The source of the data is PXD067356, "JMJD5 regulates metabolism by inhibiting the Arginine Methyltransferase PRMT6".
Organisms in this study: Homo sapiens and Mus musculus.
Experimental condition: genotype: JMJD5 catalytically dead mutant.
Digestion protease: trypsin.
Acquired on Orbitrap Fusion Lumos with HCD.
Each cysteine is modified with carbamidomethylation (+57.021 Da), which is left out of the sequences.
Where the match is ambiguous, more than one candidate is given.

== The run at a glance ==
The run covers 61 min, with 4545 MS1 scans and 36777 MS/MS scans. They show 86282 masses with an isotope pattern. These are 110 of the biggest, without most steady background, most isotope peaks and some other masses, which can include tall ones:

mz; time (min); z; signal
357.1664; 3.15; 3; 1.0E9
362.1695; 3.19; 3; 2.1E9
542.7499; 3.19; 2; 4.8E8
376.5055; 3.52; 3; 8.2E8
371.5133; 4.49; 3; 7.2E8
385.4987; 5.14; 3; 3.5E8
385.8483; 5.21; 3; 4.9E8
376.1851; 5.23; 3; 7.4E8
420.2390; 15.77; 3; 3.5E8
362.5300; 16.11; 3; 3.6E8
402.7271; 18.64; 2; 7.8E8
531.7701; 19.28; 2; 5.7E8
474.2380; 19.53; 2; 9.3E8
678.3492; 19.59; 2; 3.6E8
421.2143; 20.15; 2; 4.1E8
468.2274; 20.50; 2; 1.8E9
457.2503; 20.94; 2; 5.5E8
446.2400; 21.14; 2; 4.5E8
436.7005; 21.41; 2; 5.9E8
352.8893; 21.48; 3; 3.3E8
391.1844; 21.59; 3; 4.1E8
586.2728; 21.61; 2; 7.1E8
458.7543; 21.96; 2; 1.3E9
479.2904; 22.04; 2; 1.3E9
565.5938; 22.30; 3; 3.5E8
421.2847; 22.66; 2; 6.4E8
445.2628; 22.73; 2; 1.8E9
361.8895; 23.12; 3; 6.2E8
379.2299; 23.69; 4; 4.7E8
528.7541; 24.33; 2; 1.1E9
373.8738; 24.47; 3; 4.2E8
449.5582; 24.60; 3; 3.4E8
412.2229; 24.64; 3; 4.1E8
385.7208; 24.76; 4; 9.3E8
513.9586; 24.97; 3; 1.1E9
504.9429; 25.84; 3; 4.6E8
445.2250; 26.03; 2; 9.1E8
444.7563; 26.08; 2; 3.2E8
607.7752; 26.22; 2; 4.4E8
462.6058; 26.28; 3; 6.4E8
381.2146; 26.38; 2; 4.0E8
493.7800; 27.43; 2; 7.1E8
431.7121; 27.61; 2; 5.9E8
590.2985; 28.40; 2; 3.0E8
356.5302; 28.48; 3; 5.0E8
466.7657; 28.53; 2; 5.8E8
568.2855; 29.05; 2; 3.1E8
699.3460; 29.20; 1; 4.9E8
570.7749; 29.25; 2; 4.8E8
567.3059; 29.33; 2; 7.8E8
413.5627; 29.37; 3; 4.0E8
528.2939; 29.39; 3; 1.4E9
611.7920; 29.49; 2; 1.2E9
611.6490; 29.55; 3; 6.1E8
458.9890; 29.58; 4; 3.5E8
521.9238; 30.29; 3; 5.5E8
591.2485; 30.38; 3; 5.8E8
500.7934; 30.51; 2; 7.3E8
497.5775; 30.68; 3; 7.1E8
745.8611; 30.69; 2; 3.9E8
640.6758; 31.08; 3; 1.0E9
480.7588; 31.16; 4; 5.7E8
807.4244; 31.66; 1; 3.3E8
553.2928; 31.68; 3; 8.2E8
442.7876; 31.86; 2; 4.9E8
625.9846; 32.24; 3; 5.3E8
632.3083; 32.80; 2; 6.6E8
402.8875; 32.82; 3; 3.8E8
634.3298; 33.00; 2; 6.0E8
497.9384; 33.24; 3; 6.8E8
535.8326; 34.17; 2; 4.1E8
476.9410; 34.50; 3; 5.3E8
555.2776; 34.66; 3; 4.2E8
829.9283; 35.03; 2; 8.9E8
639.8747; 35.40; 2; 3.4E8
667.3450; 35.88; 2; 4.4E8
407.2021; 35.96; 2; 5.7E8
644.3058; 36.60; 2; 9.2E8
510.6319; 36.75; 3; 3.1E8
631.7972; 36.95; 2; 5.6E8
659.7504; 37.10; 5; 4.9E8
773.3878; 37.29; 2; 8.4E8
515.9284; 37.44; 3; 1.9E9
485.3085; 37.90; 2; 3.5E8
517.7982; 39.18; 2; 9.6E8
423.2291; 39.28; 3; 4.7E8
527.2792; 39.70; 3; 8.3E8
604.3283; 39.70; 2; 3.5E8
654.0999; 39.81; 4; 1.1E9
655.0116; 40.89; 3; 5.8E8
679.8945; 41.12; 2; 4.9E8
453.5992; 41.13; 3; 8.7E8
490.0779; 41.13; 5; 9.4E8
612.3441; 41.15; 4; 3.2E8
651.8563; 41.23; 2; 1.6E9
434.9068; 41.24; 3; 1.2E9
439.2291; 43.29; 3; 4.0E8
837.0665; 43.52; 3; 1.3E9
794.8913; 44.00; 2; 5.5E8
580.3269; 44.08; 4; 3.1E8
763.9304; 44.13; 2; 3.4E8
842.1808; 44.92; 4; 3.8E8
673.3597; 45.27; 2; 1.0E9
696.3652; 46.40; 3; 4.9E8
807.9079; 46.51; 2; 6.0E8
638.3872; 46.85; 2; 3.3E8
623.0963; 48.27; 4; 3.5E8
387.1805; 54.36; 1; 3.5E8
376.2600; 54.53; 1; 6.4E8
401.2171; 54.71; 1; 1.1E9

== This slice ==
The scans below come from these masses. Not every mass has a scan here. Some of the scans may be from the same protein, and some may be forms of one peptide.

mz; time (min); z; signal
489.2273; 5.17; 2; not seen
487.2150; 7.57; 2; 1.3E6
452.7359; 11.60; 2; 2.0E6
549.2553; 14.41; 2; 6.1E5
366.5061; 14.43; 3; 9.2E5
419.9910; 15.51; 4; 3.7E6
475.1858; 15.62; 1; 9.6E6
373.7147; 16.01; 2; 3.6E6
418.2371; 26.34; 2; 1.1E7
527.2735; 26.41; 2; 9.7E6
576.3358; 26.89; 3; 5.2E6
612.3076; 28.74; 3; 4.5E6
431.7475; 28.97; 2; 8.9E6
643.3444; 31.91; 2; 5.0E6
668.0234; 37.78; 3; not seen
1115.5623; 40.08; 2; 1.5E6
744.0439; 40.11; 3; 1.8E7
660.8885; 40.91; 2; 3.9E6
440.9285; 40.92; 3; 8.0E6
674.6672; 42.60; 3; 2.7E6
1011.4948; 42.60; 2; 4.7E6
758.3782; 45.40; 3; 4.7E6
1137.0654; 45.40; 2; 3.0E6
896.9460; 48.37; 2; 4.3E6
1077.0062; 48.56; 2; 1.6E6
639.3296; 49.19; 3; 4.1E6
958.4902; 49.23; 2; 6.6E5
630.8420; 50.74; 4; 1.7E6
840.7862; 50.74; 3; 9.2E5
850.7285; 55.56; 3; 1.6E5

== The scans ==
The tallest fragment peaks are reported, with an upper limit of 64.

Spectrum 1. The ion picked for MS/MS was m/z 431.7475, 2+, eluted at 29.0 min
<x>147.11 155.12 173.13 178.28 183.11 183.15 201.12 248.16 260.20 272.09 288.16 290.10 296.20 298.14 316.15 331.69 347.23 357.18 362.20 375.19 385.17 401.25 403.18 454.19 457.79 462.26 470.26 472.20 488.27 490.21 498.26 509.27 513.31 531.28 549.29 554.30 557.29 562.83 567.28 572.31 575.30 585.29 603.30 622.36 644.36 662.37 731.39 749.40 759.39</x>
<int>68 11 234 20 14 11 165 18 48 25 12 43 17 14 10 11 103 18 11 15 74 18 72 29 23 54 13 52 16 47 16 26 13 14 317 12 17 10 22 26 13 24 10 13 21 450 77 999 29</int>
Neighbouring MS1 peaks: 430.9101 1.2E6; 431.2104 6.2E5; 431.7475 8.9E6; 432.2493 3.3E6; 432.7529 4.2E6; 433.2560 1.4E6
Candidates:
1. ISISDSIK, 99%
Protein: NEDD4-binding protein 2 (N4BP2, Q86UW6)
Assignments: 147.11 = y1, 173.13 = a2, 183.11 = b2-H2O, 201.12 = b2, 260.20 = y2, 272.09 = internal SDS-H2O, 288.16 = internal SIS, 290.10 = internal SDS, 296.20 = b3-H2O, 298.14 = internal ISD-H2O, 316.15 = internal ISD, 331.69 = y6++, 347.23 = y3, 403.18 = internal SISD, 462.26 = y4, 498.26 = b5-H2O, 531.28 = y5-H2O, 549.29 = y5, 575.30 = a6, 585.29 = b6-H2O, 603.30 = b6, 644.36 = y6-H2O, 662.37 = y6, 731.39 = y7-H2O, 749.40 = y7

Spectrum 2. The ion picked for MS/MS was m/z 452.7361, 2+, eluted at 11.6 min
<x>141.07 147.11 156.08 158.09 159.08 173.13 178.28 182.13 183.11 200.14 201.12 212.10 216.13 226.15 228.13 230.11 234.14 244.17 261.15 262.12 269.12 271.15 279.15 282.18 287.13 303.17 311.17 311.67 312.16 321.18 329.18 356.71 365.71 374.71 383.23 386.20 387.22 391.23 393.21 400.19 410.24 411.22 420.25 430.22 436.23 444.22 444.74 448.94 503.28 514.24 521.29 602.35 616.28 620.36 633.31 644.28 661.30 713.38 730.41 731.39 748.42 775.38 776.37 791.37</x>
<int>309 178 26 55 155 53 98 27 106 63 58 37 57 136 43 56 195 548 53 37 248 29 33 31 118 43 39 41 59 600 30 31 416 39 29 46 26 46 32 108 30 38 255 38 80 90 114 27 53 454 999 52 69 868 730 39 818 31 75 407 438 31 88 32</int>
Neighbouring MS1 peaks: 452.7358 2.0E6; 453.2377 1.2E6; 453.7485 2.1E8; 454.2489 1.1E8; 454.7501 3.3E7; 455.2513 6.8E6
Candidates:
1. RNENFPK, 99%
Protein: NEDD4-binding protein 2 (N4BP2, Q86UW6)
Assignments: 147.11 = y1, 226.15 = y2-H2O, 244.17 = y2, 271.15 = b2, 391.23 = y3, 400.19 = b3, 444.22 = precursor-NH3++, 514.24 = b4, 633.31 = a5, 644.28 = b5-NH3, 661.30 = b5

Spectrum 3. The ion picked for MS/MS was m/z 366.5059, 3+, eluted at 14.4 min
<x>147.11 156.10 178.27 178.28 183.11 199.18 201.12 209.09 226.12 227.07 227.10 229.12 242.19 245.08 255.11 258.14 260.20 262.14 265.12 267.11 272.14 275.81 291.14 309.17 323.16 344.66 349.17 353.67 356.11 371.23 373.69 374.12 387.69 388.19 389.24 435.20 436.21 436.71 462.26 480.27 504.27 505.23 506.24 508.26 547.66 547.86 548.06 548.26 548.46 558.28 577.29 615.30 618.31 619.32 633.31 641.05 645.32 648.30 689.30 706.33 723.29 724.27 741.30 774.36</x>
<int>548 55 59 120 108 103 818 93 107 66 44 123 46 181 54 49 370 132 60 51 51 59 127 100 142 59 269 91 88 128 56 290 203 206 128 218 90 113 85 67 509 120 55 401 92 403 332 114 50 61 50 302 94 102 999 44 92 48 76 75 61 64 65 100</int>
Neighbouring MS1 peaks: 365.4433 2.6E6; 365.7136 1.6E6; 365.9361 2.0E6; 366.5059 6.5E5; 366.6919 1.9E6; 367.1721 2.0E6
Candidates:
1. DLYERCNK, 95%
Protein: NEDD4-binding protein 2 (N4BP2, Q86UW6)
Assignments: 147.11 = y1, 201.12 = a2, 229.12 = b2, 344.66 = y5-H2O++, 353.67 = y5++, 435.20 = y6++, 577.29 = y4, 689.30 = y5-NH3, 706.33 = y5
Probable co-eluting peptide: DRVHHEPQLSDK, charge 4, m/z 365.94; its peaks: 262.14 = y2, 272.14 = b2, 349.17 = y3, 462.26 = y4, 508.26 = b4, 645.32 = b5, 774.36 = b6

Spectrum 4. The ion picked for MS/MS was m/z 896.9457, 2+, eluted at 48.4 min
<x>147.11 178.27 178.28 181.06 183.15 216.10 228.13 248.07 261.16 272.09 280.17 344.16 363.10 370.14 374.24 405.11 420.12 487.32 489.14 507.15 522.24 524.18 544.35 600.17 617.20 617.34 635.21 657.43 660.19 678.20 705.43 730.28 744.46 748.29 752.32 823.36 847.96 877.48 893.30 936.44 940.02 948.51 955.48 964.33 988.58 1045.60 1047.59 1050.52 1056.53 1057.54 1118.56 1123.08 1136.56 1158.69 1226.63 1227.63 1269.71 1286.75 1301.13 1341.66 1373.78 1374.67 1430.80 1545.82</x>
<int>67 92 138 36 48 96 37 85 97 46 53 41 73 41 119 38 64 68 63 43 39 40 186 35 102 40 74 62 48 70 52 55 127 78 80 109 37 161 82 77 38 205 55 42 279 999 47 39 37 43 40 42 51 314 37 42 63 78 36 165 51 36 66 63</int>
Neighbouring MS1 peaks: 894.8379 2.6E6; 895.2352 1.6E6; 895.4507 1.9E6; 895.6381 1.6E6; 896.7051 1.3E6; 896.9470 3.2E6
Candidates:
1. SCDGSQIGPFSLGLNLK, 99%
Protein: NEDD4-binding protein 2 (N4BP2, Q86UW6)
Assignments: 147.11 = y1, 216.10 = internal SQ, 228.13 = internal LN, 248.07 = b2, 363.10 = b3, 374.24 = y3, 420.12 = b4, 487.32 = y4, 489.14 = b5-H2O, 507.15 = b5, 544.35 = y5, 617.20 = b6-H2O, 635.21 = b6, 657.43 = y6, 730.28 = b7-H2O, 744.46 = y7, 748.29 = b7, 988.58 = y9, 1045.60 = y10, 1158.69 = y11, 1269.71 = y12-NH3, 1286.75 = y12, 1373.78 = y13, 1430.80 = y14, 1545.82 = y15
Probable co-eluting peptide: VVQREDVETGLDPLSLLATECTGGK, charge 3, m/z 896.45; its peaks: 261.16 = y3, 522.24 = y5, 752.32 = y7, 823.36 = y8, 936.44 = y9, 955.48 = b8, 1056.53 = b9, 1136.56 = y11, 1226.63 = b11, 1341.66 = b12

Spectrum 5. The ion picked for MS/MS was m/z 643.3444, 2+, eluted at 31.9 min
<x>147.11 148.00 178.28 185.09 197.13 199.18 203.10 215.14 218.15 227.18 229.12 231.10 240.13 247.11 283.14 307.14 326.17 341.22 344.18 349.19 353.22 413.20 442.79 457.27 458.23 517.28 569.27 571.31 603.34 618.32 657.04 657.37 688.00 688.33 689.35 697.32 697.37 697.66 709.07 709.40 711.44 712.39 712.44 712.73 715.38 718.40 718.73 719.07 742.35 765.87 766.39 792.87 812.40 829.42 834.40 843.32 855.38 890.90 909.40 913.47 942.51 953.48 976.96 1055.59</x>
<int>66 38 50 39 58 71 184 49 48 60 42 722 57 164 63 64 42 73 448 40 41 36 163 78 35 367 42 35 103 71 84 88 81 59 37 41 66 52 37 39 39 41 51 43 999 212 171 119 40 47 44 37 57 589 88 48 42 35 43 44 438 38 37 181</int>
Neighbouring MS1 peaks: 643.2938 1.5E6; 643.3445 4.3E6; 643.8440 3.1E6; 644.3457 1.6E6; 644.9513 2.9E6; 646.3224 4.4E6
Candidates:
1. TEILNPTPAMAK, 99%
Protein: NEDD4-binding protein 2 (N4BP2, Q86UW6)
Assignments: 147.11 = y1, 199.18 = internal IL-CO, 203.10 = a2, 218.15 = y2, 227.18 = internal IL, 231.10 = b2, 326.17 = b3-H2O, 341.22 = internal ILN, 344.18 = b3, 349.19 = y3, 457.27 = b4, 517.28 = y5, 569.27 = internal PTPAMA, 571.31 = b5, 618.32 = y6, 697.37 = y7-H2O, 715.38 = y7, 812.40 = y8-NH3, 829.42 = y8, 942.51 = y9, 1055.59 = y10

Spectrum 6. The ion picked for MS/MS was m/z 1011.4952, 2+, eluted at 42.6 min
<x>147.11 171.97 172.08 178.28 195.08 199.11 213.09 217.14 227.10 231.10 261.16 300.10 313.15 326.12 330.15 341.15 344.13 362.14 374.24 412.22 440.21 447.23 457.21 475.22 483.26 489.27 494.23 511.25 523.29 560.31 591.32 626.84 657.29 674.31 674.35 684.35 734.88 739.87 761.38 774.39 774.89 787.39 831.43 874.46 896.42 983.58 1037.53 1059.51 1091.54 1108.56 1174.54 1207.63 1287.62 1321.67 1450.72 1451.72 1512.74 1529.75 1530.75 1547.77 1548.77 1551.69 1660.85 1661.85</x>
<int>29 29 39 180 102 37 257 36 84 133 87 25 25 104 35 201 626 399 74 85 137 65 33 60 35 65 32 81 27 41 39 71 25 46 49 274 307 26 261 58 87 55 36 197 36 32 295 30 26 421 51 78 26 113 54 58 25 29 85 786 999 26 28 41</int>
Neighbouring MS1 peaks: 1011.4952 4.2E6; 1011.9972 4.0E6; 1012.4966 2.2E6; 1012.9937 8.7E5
Candidates:
1. ETMLPENVAYLSNADLNK, 99%
Protein: NEDD4-binding protein 2 (N4BP2, Q86UW6)
Assignments: 147.11 = y1, 199.11 = internal PE-CO, 213.09 = b2-H2O, 227.10 = internal PE, 231.10 = b2, 261.16 = y2, 341.15 = internal PEN, 344.13 = b3-H2O, 362.14 = b3, 374.24 = y3, 440.21 = internal PENV, 447.23 = a4, 457.21 = b4-H2O, 475.22 = b4, 489.27 = y4, 511.25 = internal PENVA, 560.31 = y5, 674.31 = internal PENVAY, 674.35 = y6, 761.38 = y7, 774.39 = y14++, 774.89 = y14++ M+1, 874.46 = y8, 896.42 = b8-H2O, 1037.53 = y9, 1091.54 = y10-NH3, 1108.56 = y10, 1207.63 = y11, 1321.67 = y12, 1450.72 = y13, 1451.72 = y13 M+1, 1529.75 = y14-H2O, 1530.75 = y14-NH3, 1547.77 = y14, 1548.77 = y14 M+1, 1660.85 = y15, 1661.85 = y15 M+1

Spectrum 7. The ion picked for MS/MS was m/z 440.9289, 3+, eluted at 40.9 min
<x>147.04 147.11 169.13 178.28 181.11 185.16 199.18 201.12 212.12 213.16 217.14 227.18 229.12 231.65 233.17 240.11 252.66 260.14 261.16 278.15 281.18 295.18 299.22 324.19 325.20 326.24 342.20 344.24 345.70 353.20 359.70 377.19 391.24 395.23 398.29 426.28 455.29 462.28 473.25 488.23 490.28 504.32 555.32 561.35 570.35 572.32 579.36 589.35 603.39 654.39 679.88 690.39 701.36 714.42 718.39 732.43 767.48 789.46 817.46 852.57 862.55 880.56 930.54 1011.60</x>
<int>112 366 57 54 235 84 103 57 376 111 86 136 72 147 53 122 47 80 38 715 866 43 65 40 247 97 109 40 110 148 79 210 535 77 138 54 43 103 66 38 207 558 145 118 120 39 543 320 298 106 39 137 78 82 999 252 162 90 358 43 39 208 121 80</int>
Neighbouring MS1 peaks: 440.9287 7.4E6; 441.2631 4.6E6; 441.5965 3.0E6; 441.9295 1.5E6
Candidates:
1. YGRIVEVLLMK, 99%
Protein: RNA-binding motif protein, X chromosome (RBMX, P38159) (or a close relative)
Assignments: 147.11 = y1, 185.16 = internal IV-CO, 199.18 = internal LL-CO, 201.12 = internal VE-CO, 213.16 = internal IV, 227.18 = internal LL, 229.12 = internal VE, 252.66 = y4++, 260.14 = y2-H2O, 278.15 = y2, 295.18 = b5++, 324.19 = internal IVE-H2O, 326.24 = internal VLL, 342.20 = internal IVE, 359.70 = b6++, 377.19 = b3, 391.24 = y3, 426.28 = internal GRIV, 455.29 = internal EVLL, 462.28 = a4, 473.25 = b4-NH3, 490.28 = b4, 504.32 = y4, 561.35 = a5, 570.35 = y10-H2O++, 572.32 = b5-NH3, 579.36 = y10++, 589.35 = b5, 603.39 = y5, 690.39 = a6, 701.36 = b6-NH3, 714.42 = y6-H2O, 718.39 = b6, 732.43 = y6, 789.46 = a7, 817.46 = b7, 930.54 = b8

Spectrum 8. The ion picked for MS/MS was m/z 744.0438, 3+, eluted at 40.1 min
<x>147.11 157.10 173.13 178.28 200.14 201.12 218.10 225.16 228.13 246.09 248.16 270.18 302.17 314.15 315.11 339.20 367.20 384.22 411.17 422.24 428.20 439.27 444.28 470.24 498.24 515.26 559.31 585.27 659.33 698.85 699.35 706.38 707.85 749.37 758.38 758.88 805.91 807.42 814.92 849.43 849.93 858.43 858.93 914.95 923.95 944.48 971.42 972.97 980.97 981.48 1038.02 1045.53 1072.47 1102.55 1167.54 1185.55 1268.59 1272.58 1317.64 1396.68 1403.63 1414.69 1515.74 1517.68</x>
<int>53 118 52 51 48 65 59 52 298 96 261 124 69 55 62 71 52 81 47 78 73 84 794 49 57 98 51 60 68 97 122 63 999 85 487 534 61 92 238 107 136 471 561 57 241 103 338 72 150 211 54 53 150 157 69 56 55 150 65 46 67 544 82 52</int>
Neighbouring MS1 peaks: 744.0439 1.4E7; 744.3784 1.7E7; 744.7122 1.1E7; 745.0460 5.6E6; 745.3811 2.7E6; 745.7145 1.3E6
Candidates:
1. GVLNMSLTPSQGTHTFDPVTK, 99%
Protein: AP-3 complex subunit mu-2 (AP3M2, P53677)
Assignments: 147.11 = y1, 157.10 = b2, 173.13 = internal SL-CO, 200.14 = internal LN-CO, 201.12 = internal SL, 218.10 = internal NM-CO, 228.13 = internal LN, 246.09 = internal NM, 248.16 = y2, 270.18 = b3, 302.17 = internal SLT, 367.20 = b4-NH3, 384.22 = b4, 444.28 = y4, 498.24 = b5-NH3, 515.26 = b5, 559.31 = y5, 585.27 = b6-NH3, 659.33 = y12++, 698.85 = y13-H2O++, 699.35 = y13-H2O++ M+1, 706.38 = y6, 707.85 = y13++, 749.37 = y14-H2O++, 758.38 = y14++, 758.88 = y14++ M+1, 805.91 = y15-H2O++, 807.42 = y7, 814.92 = y15++, 849.43 = y16-H2O++, 849.93 = y16-H2O++ M+1, 858.43 = y16++, 858.93 = y16++ M+1, 914.95 = y17-H2O++, 923.95 = y17++, 944.48 = y8, 980.97 = y18++, 981.48 = y18++ M+1, 1045.53 = y9, 1102.55 = y10, 1317.64 = y12, 1396.68 = y13-H2O, 1414.69 = y13, 1515.74 = y14

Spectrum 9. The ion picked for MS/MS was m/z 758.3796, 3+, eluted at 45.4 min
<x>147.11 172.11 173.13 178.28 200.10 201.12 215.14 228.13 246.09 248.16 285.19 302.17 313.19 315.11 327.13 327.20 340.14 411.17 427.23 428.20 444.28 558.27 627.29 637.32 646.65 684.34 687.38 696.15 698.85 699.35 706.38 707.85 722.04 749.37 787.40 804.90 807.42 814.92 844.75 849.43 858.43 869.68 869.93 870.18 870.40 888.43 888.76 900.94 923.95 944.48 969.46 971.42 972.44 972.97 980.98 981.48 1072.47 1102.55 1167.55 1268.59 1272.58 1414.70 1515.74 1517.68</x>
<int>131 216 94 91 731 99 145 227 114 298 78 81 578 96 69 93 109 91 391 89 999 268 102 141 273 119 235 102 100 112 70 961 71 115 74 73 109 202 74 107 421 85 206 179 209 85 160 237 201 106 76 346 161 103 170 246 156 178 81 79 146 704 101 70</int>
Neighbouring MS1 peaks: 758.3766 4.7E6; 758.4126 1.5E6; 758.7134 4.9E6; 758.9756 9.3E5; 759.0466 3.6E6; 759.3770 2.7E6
Against scan 8, this peptide measures about 43.01 Da heavier. Shared peaks include that scan's y10, y13, y13++, y14, y15++, y16++, y17++ and y18++. Moved by the same mass: that scan's b2 to 200.10, b3 to 313.19, b4 to 427.23, b5 to 558.27.
Candidates:
1. [Carbamyl]-GVLNMSLTPSQGTHTFDPVTK, 90%
Protein: AP-3 complex subunit mu-2 (AP3M2, P53677)
Assignments: 147.11 = y1, 172.11 = a2, 173.13 = internal SL-CO, 200.10 = b2, 201.12 = internal SL, 215.14 = internal LT, 228.13 = internal LN, 246.09 = internal NM, 248.16 = y2, 285.19 = a3, 302.17 = internal SLT, 313.19 = b3, 327.20 = internal VLN, 427.23 = b4, 444.28 = y4, 558.27 = b5, 627.29 = b6-H2O, 698.85 = y13-H2O++, 699.35 = y13-H2O++ M+1, 706.38 = y6, 707.85 = y13++, 749.37 = y14-H2O++, 807.42 = y7, 814.92 = y15++, 849.43 = y16-H2O++, 858.43 = y16++, 923.95 = y17++, 944.48 = y8, 980.98 = y18++, 981.48 = y18++ M+1, 1102.55 = y10, 1414.70 = y13, 1515.74 = y14

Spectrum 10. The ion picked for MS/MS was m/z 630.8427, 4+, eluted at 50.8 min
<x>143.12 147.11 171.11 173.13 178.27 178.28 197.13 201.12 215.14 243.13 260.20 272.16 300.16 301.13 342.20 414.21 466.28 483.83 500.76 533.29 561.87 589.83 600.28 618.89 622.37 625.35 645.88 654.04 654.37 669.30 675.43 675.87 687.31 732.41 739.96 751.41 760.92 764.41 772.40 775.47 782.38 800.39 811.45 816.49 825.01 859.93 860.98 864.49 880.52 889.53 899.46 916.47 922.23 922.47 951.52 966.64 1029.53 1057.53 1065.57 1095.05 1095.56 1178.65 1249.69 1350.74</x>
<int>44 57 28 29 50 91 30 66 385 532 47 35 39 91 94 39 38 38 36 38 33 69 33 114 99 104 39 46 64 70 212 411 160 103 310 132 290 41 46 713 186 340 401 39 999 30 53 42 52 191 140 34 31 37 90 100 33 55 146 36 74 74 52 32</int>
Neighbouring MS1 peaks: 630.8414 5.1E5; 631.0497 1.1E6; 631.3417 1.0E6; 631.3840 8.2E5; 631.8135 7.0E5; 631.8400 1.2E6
Candidates:
1. YHLADSLVTGITALNSIEGVYRK, 99%
Protein: Anaphase-promoting complex subunit 5 (ANAPC5, Q9UJX4)
Assignments: 143.12 = internal GI-CO, 147.11 = y1, 171.11 = internal GI, 173.13 = internal SL-CO, 197.13 = internal IT-H2O, 201.12 = internal SL, 215.14 = internal IT, 243.13 = internal IE, 272.16 = internal TGI, 300.16 = internal LAD, 301.13 = b2, 414.21 = b3, 466.28 = y3, 500.76 = b9++, 533.29 = y9++, 589.83 = y10++, 600.28 = b5, 622.37 = y5, 625.35 = y11++, 669.30 = b6-H2O, 675.87 = y12++, 687.31 = b6, 732.41 = y13++, 751.41 = y6, 760.92 = y14++, 772.40 = a7, 782.38 = b7-H2O, 800.39 = b7, 811.45 = y15++, 860.98 = y16++, 864.49 = y7, 899.46 = b8, 951.52 = y8, 1029.53 = a10, 1057.53 = b10, 1065.57 = y9, 1178.65 = y10, 1249.69 = y11, 1350.74 = y12

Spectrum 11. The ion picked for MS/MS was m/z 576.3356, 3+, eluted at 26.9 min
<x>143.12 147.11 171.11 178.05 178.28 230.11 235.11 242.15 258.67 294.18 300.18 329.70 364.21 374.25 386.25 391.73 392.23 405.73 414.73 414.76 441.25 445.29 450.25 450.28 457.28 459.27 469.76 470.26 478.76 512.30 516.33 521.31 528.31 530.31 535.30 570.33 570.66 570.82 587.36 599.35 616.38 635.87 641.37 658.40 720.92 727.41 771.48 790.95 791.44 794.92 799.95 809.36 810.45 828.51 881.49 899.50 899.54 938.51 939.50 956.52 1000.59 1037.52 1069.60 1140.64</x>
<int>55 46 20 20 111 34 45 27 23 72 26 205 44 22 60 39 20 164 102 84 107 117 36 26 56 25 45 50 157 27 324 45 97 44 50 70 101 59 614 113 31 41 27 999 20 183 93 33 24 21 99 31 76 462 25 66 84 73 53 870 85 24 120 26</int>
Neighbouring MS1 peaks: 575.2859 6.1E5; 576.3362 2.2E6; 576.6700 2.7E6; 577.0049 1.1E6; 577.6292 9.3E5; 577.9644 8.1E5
Candidates:
1. KGTGIAAQTAGIAAAARAK, 99%
Protein: Small ribosomal subunit protein uS11m (MRPS11, P82912)
Assignments: 143.12 = internal GI-CO, 147.11 = y1, 171.11 = internal GI, 230.11 = internal QT, 242.15 = internal GIA, 258.67 = y5++, 294.18 = y6++, 300.18 = b7++, 329.70 = y7++, 364.21 = b8++, 374.25 = y3, 386.25 = y8++, 405.73 = b9-H2O++, 414.73 = b9++, 414.76 = y9++, 441.25 = b10-H2O++, 445.29 = y4, 450.25 = b10++, 450.28 = y10++, 457.28 = b5, 469.76 = b11-H2O++, 470.26 = b11-H2O++ M+1, 478.76 = b11++, 516.33 = y5, 528.31 = b6, 535.30 = b12++, 570.33 = precursor-H2O+++, 570.66 = precursor-NH3+++, 570.82 = b13++, 587.36 = y6, 599.35 = b7, 635.87 = y14++, 641.37 = y7-NH3, 658.40 = y7, 720.92 = y16++, 727.41 = b8, 771.48 = y8, 790.95 = b18++, 791.44 = y18-NH3++, 799.95 = y18++, 810.45 = b9-H2O, 828.51 = y9, 881.49 = b10-H2O, 899.50 = b10, 899.54 = y10, 938.51 = b11-H2O, 939.50 = b11-NH3, 956.52 = b11, 1000.59 = y11, 1069.60 = b12, 1140.64 = b13

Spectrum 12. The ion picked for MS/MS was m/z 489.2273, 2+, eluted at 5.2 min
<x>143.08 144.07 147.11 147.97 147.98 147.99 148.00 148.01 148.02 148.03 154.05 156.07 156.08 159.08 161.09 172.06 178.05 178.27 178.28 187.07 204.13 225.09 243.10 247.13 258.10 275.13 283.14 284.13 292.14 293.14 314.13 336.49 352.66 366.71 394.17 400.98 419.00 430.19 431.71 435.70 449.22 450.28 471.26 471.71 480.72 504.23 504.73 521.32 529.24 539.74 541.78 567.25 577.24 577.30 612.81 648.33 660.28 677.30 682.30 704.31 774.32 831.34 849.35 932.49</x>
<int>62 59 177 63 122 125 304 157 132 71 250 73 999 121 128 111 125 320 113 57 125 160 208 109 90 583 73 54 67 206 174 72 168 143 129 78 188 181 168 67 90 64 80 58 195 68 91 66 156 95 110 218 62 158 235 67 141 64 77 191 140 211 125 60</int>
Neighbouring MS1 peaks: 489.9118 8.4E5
Candidates:
1. DAARDMNGK, 99%
Protein: RNA-binding motif protein, X chromosome (RBMX, P38159) (or a close relative)
Assignments: 147.11 = y1, 159.08 = a2, 187.07 = b2, 204.13 = y2, 431.71 = y8++, 449.22 = y4, 480.72 = precursor-NH3++, 529.24 = b5, 660.28 = b6, 774.32 = b7, 831.34 = b8

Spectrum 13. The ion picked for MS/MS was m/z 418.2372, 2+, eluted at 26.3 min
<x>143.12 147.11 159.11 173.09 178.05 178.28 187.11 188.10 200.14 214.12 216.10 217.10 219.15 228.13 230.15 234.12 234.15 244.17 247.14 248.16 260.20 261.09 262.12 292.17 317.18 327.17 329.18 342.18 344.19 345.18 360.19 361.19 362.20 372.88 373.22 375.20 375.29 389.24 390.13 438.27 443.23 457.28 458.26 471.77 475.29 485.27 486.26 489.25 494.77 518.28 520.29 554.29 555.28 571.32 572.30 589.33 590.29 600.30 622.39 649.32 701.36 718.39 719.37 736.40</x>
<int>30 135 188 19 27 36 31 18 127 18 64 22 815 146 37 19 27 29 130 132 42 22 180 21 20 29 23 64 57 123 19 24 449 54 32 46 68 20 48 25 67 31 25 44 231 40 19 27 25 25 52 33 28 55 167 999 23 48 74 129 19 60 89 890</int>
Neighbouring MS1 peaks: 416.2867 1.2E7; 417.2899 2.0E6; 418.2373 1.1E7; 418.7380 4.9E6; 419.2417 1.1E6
Candidates:
1. VFNINTK, 99%
Protein: NEDD4-binding protein 2 (N4BP2, Q86UW6)
Assignments: 147.11 = y1, 188.10 = internal NT-CO, 200.14 = internal NI-CO, 216.10 = internal NT, 219.15 = a2, 228.13 = internal NI, 230.15 = y2-H2O, 234.12 = internal FN-CO, 247.14 = b2, 248.16 = y2, 262.12 = internal FN, 329.18 = internal INT, 342.18 = internal NIN, 344.19 = y3-H2O, 345.18 = y3-NH3, 360.19 = y6-NH3++, 361.19 = b3, 362.20 = y3, 375.20 = internal FNI, 443.23 = internal NINT, 457.28 = y4-H2O, 458.26 = y4-NH3, 475.29 = y4, 489.25 = internal FNIN, 571.32 = y5-H2O, 572.30 = y5-NH3, 589.33 = y5, 718.39 = y6-H2O, 719.37 = y6-NH3, 736.40 = y6

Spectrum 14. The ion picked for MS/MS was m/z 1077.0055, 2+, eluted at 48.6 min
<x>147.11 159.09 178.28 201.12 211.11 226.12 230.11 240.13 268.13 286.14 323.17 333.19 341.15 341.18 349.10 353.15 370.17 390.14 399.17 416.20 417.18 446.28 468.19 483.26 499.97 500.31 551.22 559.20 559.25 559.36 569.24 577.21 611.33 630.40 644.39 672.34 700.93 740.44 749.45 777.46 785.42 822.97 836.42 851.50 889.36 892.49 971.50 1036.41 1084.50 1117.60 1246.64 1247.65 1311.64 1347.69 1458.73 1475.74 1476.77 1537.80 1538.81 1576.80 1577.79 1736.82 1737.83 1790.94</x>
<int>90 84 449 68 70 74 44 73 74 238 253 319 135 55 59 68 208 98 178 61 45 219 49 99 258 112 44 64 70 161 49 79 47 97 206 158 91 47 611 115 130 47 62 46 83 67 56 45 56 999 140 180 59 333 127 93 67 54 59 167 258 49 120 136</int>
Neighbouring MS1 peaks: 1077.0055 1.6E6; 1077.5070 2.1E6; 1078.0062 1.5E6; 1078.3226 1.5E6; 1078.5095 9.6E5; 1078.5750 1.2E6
Candidates:
1. EVGMCTQTEPQDFALLWK, 99%
Protein: NEDD4-binding protein 2 (N4BP2, Q86UW6)
Assignments: 147.11 = y1, 159.09 = imm W, 201.12 = a2, 211.11 = b2-H2O, 226.12 = internal PQ, 230.11 = internal TQ, 268.13 = b3-H2O, 286.14 = b3, 333.19 = y2, 341.15 = internal PQD, 349.10 = internal GMC, 390.14 = internal CTQ, 399.17 = b4-H2O, 417.18 = b4, 446.28 = y3, 559.20 = b5-H2O, 559.25 = internal PQDFA, 559.36 = y4, 577.21 = b5, 630.40 = y5, 672.34 = internal PQDFAL, 777.46 = y6, 889.36 = b8-H2O, 892.49 = y7, 1036.41 = b9, 1117.60 = y9, 1246.64 = y10, 1247.65 = y10 M+1, 1347.69 = y11, 1458.73 = y12-NH3, 1475.74 = y12, 1576.80 = y13, 1577.79 = y13 M+1, 1736.82 = y14

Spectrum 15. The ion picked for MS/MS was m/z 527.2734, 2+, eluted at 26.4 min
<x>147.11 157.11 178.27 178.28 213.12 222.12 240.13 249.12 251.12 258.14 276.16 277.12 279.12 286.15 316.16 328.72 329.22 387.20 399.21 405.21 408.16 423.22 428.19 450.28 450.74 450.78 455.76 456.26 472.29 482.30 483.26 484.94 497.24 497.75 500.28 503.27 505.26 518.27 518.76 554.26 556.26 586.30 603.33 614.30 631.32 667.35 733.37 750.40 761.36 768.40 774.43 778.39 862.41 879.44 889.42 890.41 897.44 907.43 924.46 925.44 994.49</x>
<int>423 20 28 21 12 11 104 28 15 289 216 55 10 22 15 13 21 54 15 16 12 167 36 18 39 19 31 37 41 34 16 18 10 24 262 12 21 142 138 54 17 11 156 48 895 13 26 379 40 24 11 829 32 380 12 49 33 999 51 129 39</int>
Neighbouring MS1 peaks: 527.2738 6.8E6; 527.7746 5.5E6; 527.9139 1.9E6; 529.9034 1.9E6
Candidates:
1. RETLMFEK, 99%
Protein: NEDD4-binding protein 2 (N4BP2, Q86UW6)
Assignments: 147.11 = y1, 249.12 = internal FE-CO, 251.12 = internal MF-CO, 258.14 = y2-H2O, 276.16 = y2, 277.12 = internal FE, 279.12 = internal MF, 286.15 = b2, 316.16 = b5++, 387.20 = b3, 405.21 = y3-H2O, 408.16 = internal MFE, 423.22 = y3, 472.29 = a4, 483.26 = b4-NH3, 500.28 = b4, 518.27 = precursor-H2O++, 518.76 = precursor-NH3++, 554.26 = y4, 603.33 = a5, 614.30 = b5-NH3, 631.32 = b5, 667.35 = y5, 750.40 = a6, 761.36 = b6-NH3, 768.40 = y6, 778.39 = b6, 879.44 = a7, 889.42 = b7-H2O, 890.41 = b7-NH3, 897.44 = y7, 907.43 = b7

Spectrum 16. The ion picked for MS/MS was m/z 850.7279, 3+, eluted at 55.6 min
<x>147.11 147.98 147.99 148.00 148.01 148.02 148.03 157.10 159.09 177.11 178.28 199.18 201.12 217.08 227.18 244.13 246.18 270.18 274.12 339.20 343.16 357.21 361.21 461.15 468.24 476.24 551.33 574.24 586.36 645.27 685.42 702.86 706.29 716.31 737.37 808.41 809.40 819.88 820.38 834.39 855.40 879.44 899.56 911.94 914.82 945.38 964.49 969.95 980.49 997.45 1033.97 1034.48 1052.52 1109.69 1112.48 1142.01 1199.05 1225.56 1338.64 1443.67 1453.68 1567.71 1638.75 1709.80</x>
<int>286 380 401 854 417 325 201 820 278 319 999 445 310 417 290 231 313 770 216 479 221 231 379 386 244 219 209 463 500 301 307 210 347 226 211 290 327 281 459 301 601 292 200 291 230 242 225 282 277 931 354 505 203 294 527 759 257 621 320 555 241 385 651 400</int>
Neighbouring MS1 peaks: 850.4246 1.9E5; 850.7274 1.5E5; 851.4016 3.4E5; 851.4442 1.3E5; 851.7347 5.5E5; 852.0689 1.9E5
Candidates:
1. LCYVALDFEQEMATAASSSSLEK, 80%
Protein: Actin, cytoplasmic 1 (ACTB, P60709) (or a close relative), if the peptide is right
Assignments: 147.11 = y1, 274.12 = b2, 737.37 = y7, 808.41 = y8, 879.44 = y9, 980.49 = y10

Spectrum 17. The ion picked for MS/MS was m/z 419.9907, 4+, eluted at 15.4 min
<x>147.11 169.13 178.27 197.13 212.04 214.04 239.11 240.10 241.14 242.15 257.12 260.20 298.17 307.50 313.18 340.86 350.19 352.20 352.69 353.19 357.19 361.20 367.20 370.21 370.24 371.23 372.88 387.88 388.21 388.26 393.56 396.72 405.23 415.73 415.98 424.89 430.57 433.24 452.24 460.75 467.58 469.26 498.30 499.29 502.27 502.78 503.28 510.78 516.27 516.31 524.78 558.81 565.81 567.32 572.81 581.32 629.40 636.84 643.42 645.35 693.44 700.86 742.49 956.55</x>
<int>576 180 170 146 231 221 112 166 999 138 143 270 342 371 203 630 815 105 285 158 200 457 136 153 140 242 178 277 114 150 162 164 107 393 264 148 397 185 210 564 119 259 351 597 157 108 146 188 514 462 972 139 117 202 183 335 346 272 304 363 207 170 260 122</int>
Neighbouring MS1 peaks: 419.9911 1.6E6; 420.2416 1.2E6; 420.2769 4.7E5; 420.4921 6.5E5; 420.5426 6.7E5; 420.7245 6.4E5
Candidates: none found

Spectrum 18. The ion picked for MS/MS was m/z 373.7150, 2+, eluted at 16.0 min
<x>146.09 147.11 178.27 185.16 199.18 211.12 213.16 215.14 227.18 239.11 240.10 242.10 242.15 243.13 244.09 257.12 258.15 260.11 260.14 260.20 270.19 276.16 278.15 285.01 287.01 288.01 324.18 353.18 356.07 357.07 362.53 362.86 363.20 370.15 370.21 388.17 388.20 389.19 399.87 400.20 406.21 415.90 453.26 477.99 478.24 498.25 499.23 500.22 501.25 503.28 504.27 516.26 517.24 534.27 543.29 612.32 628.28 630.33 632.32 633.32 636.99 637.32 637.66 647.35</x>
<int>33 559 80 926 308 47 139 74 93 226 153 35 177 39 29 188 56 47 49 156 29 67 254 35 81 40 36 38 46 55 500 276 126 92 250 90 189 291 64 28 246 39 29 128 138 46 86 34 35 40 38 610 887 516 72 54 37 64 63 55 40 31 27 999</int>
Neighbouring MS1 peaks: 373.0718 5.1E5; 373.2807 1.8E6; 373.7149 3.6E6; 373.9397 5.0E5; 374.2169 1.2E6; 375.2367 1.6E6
Candidates:
1. VGACVLK, 25%
Protein: Prostamide/prostaglandin F synthase (Prxl2b, Q9DB60, Mus musculus), if the peptide is right
Assignments: 147.11 = y1, 260.20 = y2, 324.18 = y6++, 370.15 = b4-H2O, 388.17 = b4, 630.33 = y6-NH3, 647.35 = y6

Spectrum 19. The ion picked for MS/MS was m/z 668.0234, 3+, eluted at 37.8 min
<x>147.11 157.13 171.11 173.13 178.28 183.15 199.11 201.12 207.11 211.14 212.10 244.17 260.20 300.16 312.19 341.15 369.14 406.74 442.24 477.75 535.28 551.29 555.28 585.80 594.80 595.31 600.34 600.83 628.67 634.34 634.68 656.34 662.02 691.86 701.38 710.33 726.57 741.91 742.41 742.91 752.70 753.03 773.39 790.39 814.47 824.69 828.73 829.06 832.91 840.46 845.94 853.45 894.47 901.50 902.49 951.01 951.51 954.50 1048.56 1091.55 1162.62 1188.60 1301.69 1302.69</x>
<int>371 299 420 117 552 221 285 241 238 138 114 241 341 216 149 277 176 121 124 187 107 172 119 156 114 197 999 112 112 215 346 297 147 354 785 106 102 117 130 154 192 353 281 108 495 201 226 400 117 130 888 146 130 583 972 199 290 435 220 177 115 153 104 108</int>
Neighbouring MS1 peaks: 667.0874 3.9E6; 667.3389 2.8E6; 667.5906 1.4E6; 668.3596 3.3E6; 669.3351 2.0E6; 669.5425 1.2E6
Candidates:
1. TPLGERSVNFSLTPNEIK, 99%
Protein: Microtubule-associated protein 1B (MAP1B, P46821)
Assignments: 147.11 = y1, 171.11 = a2, 173.13 = internal SL-CO, 183.15 = internal PL-CO, 199.11 = b2, 201.12 = internal SL, 211.14 = internal PL, 212.10 = internal PN, 260.20 = y2, 300.16 = internal LGE, 312.19 = b3, 341.15 = internal PNE, 477.75 = b9++, 551.29 = b10++, 585.80 = b11-H2O++, 594.80 = b11++, 600.34 = y5, 634.34 = y17+++, 634.68 = y17+++ M+1, 662.02 = precursor-H2O+++, 701.38 = y6, 814.47 = y7, 840.46 = b8, 845.94 = y15++, 901.50 = y8, 902.49 = y16++, 951.01 = y17++, 951.51 = y17++ M+1, 954.50 = b9, 1048.56 = y9, 1162.62 = y10, 1188.60 = b11, 1301.69 = b12, 1302.69 = b12 M+1

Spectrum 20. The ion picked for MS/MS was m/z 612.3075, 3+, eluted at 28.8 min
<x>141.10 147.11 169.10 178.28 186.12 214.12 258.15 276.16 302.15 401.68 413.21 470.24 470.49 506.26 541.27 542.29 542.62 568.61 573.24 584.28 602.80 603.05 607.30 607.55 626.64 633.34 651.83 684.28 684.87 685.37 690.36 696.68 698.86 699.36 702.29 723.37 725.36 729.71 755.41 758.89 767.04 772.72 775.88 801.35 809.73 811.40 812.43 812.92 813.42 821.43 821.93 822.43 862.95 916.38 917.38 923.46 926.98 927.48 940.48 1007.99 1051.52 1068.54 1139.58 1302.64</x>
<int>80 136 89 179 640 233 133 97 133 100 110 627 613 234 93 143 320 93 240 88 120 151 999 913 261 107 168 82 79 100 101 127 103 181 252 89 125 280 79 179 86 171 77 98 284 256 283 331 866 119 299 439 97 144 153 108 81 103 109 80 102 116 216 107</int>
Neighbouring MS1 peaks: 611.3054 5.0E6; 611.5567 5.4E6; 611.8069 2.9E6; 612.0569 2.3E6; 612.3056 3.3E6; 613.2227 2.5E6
Candidates:
1. NVATFYAQQGTLHEQK, 99%
Protein: NEDD4-binding protein 2 (N4BP2, Q86UW6)
Assignments: 147.11 = y1, 186.12 = a2, 214.12 = b2, 258.15 = y2-NH3, 541.27 = y4, 651.83 = y11++, 725.36 = y12++, 755.41 = y6, 775.88 = y13++, 811.40 = y14++, 812.43 = y7, 923.46 = y8-NH3, 940.48 = y8, 1051.52 = y9-NH3, 1068.54 = y9, 1139.58 = y10, 1302.64 = y11

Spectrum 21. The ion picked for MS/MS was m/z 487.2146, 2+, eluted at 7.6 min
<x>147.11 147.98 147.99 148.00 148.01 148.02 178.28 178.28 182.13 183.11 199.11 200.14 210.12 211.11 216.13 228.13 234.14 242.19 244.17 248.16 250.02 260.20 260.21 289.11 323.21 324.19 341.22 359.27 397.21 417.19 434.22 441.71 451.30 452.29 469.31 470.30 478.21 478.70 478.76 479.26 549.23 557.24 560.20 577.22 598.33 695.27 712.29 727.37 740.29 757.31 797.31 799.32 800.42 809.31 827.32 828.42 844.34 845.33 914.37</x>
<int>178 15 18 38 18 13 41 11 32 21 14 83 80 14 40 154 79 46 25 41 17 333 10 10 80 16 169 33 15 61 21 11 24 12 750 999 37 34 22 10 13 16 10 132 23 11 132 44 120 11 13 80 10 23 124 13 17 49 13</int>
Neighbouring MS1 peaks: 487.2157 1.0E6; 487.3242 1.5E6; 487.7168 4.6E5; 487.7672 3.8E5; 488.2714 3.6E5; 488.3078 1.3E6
Candidates:
1. RMECYSK, 95%
Protein: NEDD4-binding protein 2 (N4BP2, Q86UW6)
Assignments: 147.11 = y1, 216.13 = y2-H2O, 234.14 = y2, 289.11 = b4++, 397.21 = y3, 417.19 = b3, 478.21 = precursor-H2O++, 478.70 = precursor-NH3++, 549.23 = a4, 557.24 = y4, 560.20 = b4-NH3, 577.22 = b4, 712.29 = a5, 740.29 = b5, 799.32 = a6, 809.31 = b6-H2O, 827.32 = b6

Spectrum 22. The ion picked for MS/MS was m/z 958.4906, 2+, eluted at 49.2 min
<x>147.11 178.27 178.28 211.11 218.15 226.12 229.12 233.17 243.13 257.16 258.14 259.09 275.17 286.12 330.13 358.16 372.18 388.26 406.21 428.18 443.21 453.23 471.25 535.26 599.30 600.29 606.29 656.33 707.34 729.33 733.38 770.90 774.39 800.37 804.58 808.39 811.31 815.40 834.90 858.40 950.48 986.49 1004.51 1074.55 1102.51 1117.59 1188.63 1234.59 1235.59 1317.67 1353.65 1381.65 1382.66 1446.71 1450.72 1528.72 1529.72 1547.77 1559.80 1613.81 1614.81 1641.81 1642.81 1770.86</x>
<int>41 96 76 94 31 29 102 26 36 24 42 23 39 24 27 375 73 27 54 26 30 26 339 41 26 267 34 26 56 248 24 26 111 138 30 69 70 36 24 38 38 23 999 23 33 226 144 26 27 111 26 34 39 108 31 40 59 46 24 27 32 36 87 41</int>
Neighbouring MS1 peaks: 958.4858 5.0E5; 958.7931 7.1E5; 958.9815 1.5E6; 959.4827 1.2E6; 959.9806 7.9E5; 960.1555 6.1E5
Candidates:
1. FLDIARQTECFFLQK, 90%
Protein: Mediator of RNA polymerase II transcription subunit 28 (MED28, Q9H204)
Assignments: 147.11 = y1, 233.17 = a2, 257.16 = y2-H2O, 258.14 = y2-NH3, 275.17 = y2, 388.26 = y3, 770.90 = y12++, 1074.55 = b9, 1234.59 = b10, 1235.59 = b10 M+1, 1353.65 = a11, 1381.65 = b11, 1382.66 = b11 M+1, 1528.72 = b12, 1529.72 = b12 M+1, 1613.81 = a13, 1614.81 = a13 M+1, 1641.81 = b13

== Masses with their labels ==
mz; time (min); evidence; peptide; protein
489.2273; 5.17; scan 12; DAARDMNGK; RBMX (or a close relative)
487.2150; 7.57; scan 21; RMECYSK; N4BP2
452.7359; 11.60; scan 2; RNENFPK; N4BP2
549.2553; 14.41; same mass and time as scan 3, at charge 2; DLYERCNK; N4BP2
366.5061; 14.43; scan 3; DLYERCNK; N4BP2
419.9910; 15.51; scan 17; unlabelled; -
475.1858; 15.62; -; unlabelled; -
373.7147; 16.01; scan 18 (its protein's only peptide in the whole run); VGACVLK (only a guess); Prxl2b, if the peptide is right (rests on one peptide)
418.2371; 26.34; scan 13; VFNINTK; N4BP2
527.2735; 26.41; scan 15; RETLMFEK; N4BP2
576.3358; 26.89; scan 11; KGTGIAAQTAGIAAAARAK; MRPS11
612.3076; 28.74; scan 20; NVATFYAQQGTLHEQK; N4BP2
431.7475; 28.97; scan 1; ISISDSIK; N4BP2
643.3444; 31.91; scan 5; TEILNPTPAMAK; N4BP2
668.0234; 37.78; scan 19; TPLGERSVNFSLTPNEIK; MAP1B
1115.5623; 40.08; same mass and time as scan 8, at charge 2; GVLNMSLTPSQGTHTFDPVTK; AP3M2
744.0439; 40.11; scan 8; GVLNMSLTPSQGTHTFDPVTK; AP3M2
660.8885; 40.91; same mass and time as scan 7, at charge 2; YGRIVEVLLMK; RBMX (or a close relative)
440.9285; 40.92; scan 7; YGRIVEVLLMK; RBMX (or a close relative)
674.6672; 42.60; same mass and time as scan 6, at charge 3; ETMLPENVAYLSNADLNK; N4BP2
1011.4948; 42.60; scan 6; ETMLPENVAYLSNADLNK; N4BP2
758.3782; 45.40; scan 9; [Carbamyl]-GVLNMSLTPSQGTHTFDPVTK; AP3M2
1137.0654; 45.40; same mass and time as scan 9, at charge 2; [Carbamyl]-GVLNMSLTPSQGTHTFDPVTK; AP3M2
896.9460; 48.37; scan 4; SCDGSQIGPFSLGLNLK; N4BP2
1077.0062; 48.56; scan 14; EVGMCTQTEPQDFALLWK; N4BP2
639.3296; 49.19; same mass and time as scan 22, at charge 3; FLDIARQTECFFLQK; MED28
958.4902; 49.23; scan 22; FLDIARQTECFFLQK; MED28
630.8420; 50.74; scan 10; YHLADSLVTGITALNSIEGVYRK; ANAPC5
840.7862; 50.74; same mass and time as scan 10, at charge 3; YHLADSLVTGITALNSIEGVYRK; ANAPC5
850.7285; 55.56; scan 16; LCYVALDFEQEMATAASSSSLEK (uncertain); ACTB (or a close relative), if the peptide is right

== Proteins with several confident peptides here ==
- Scans 1, 2, 3, 4, 5, 6, 13, 14, 15, 20 and 21: 11 peptides of NEDD4-binding protein 2 (N4BP2, Q86UW6). These scans cover residues 643-660, 1010-1027, 1033-1040, 1053-1059, 1109-1116, 1144-1160, 1313-1319, 1358-1369, 1511-1518, 1633-1639 and 1650-1665 of its 1770 residues.
- Scans 7 and 12: 2 peptides of RNA-binding motif protein, X chromosome (RBMX, P38159). These scans cover residues 31-41 and 64-72 of its 391 residues. Each could also come from a close relative.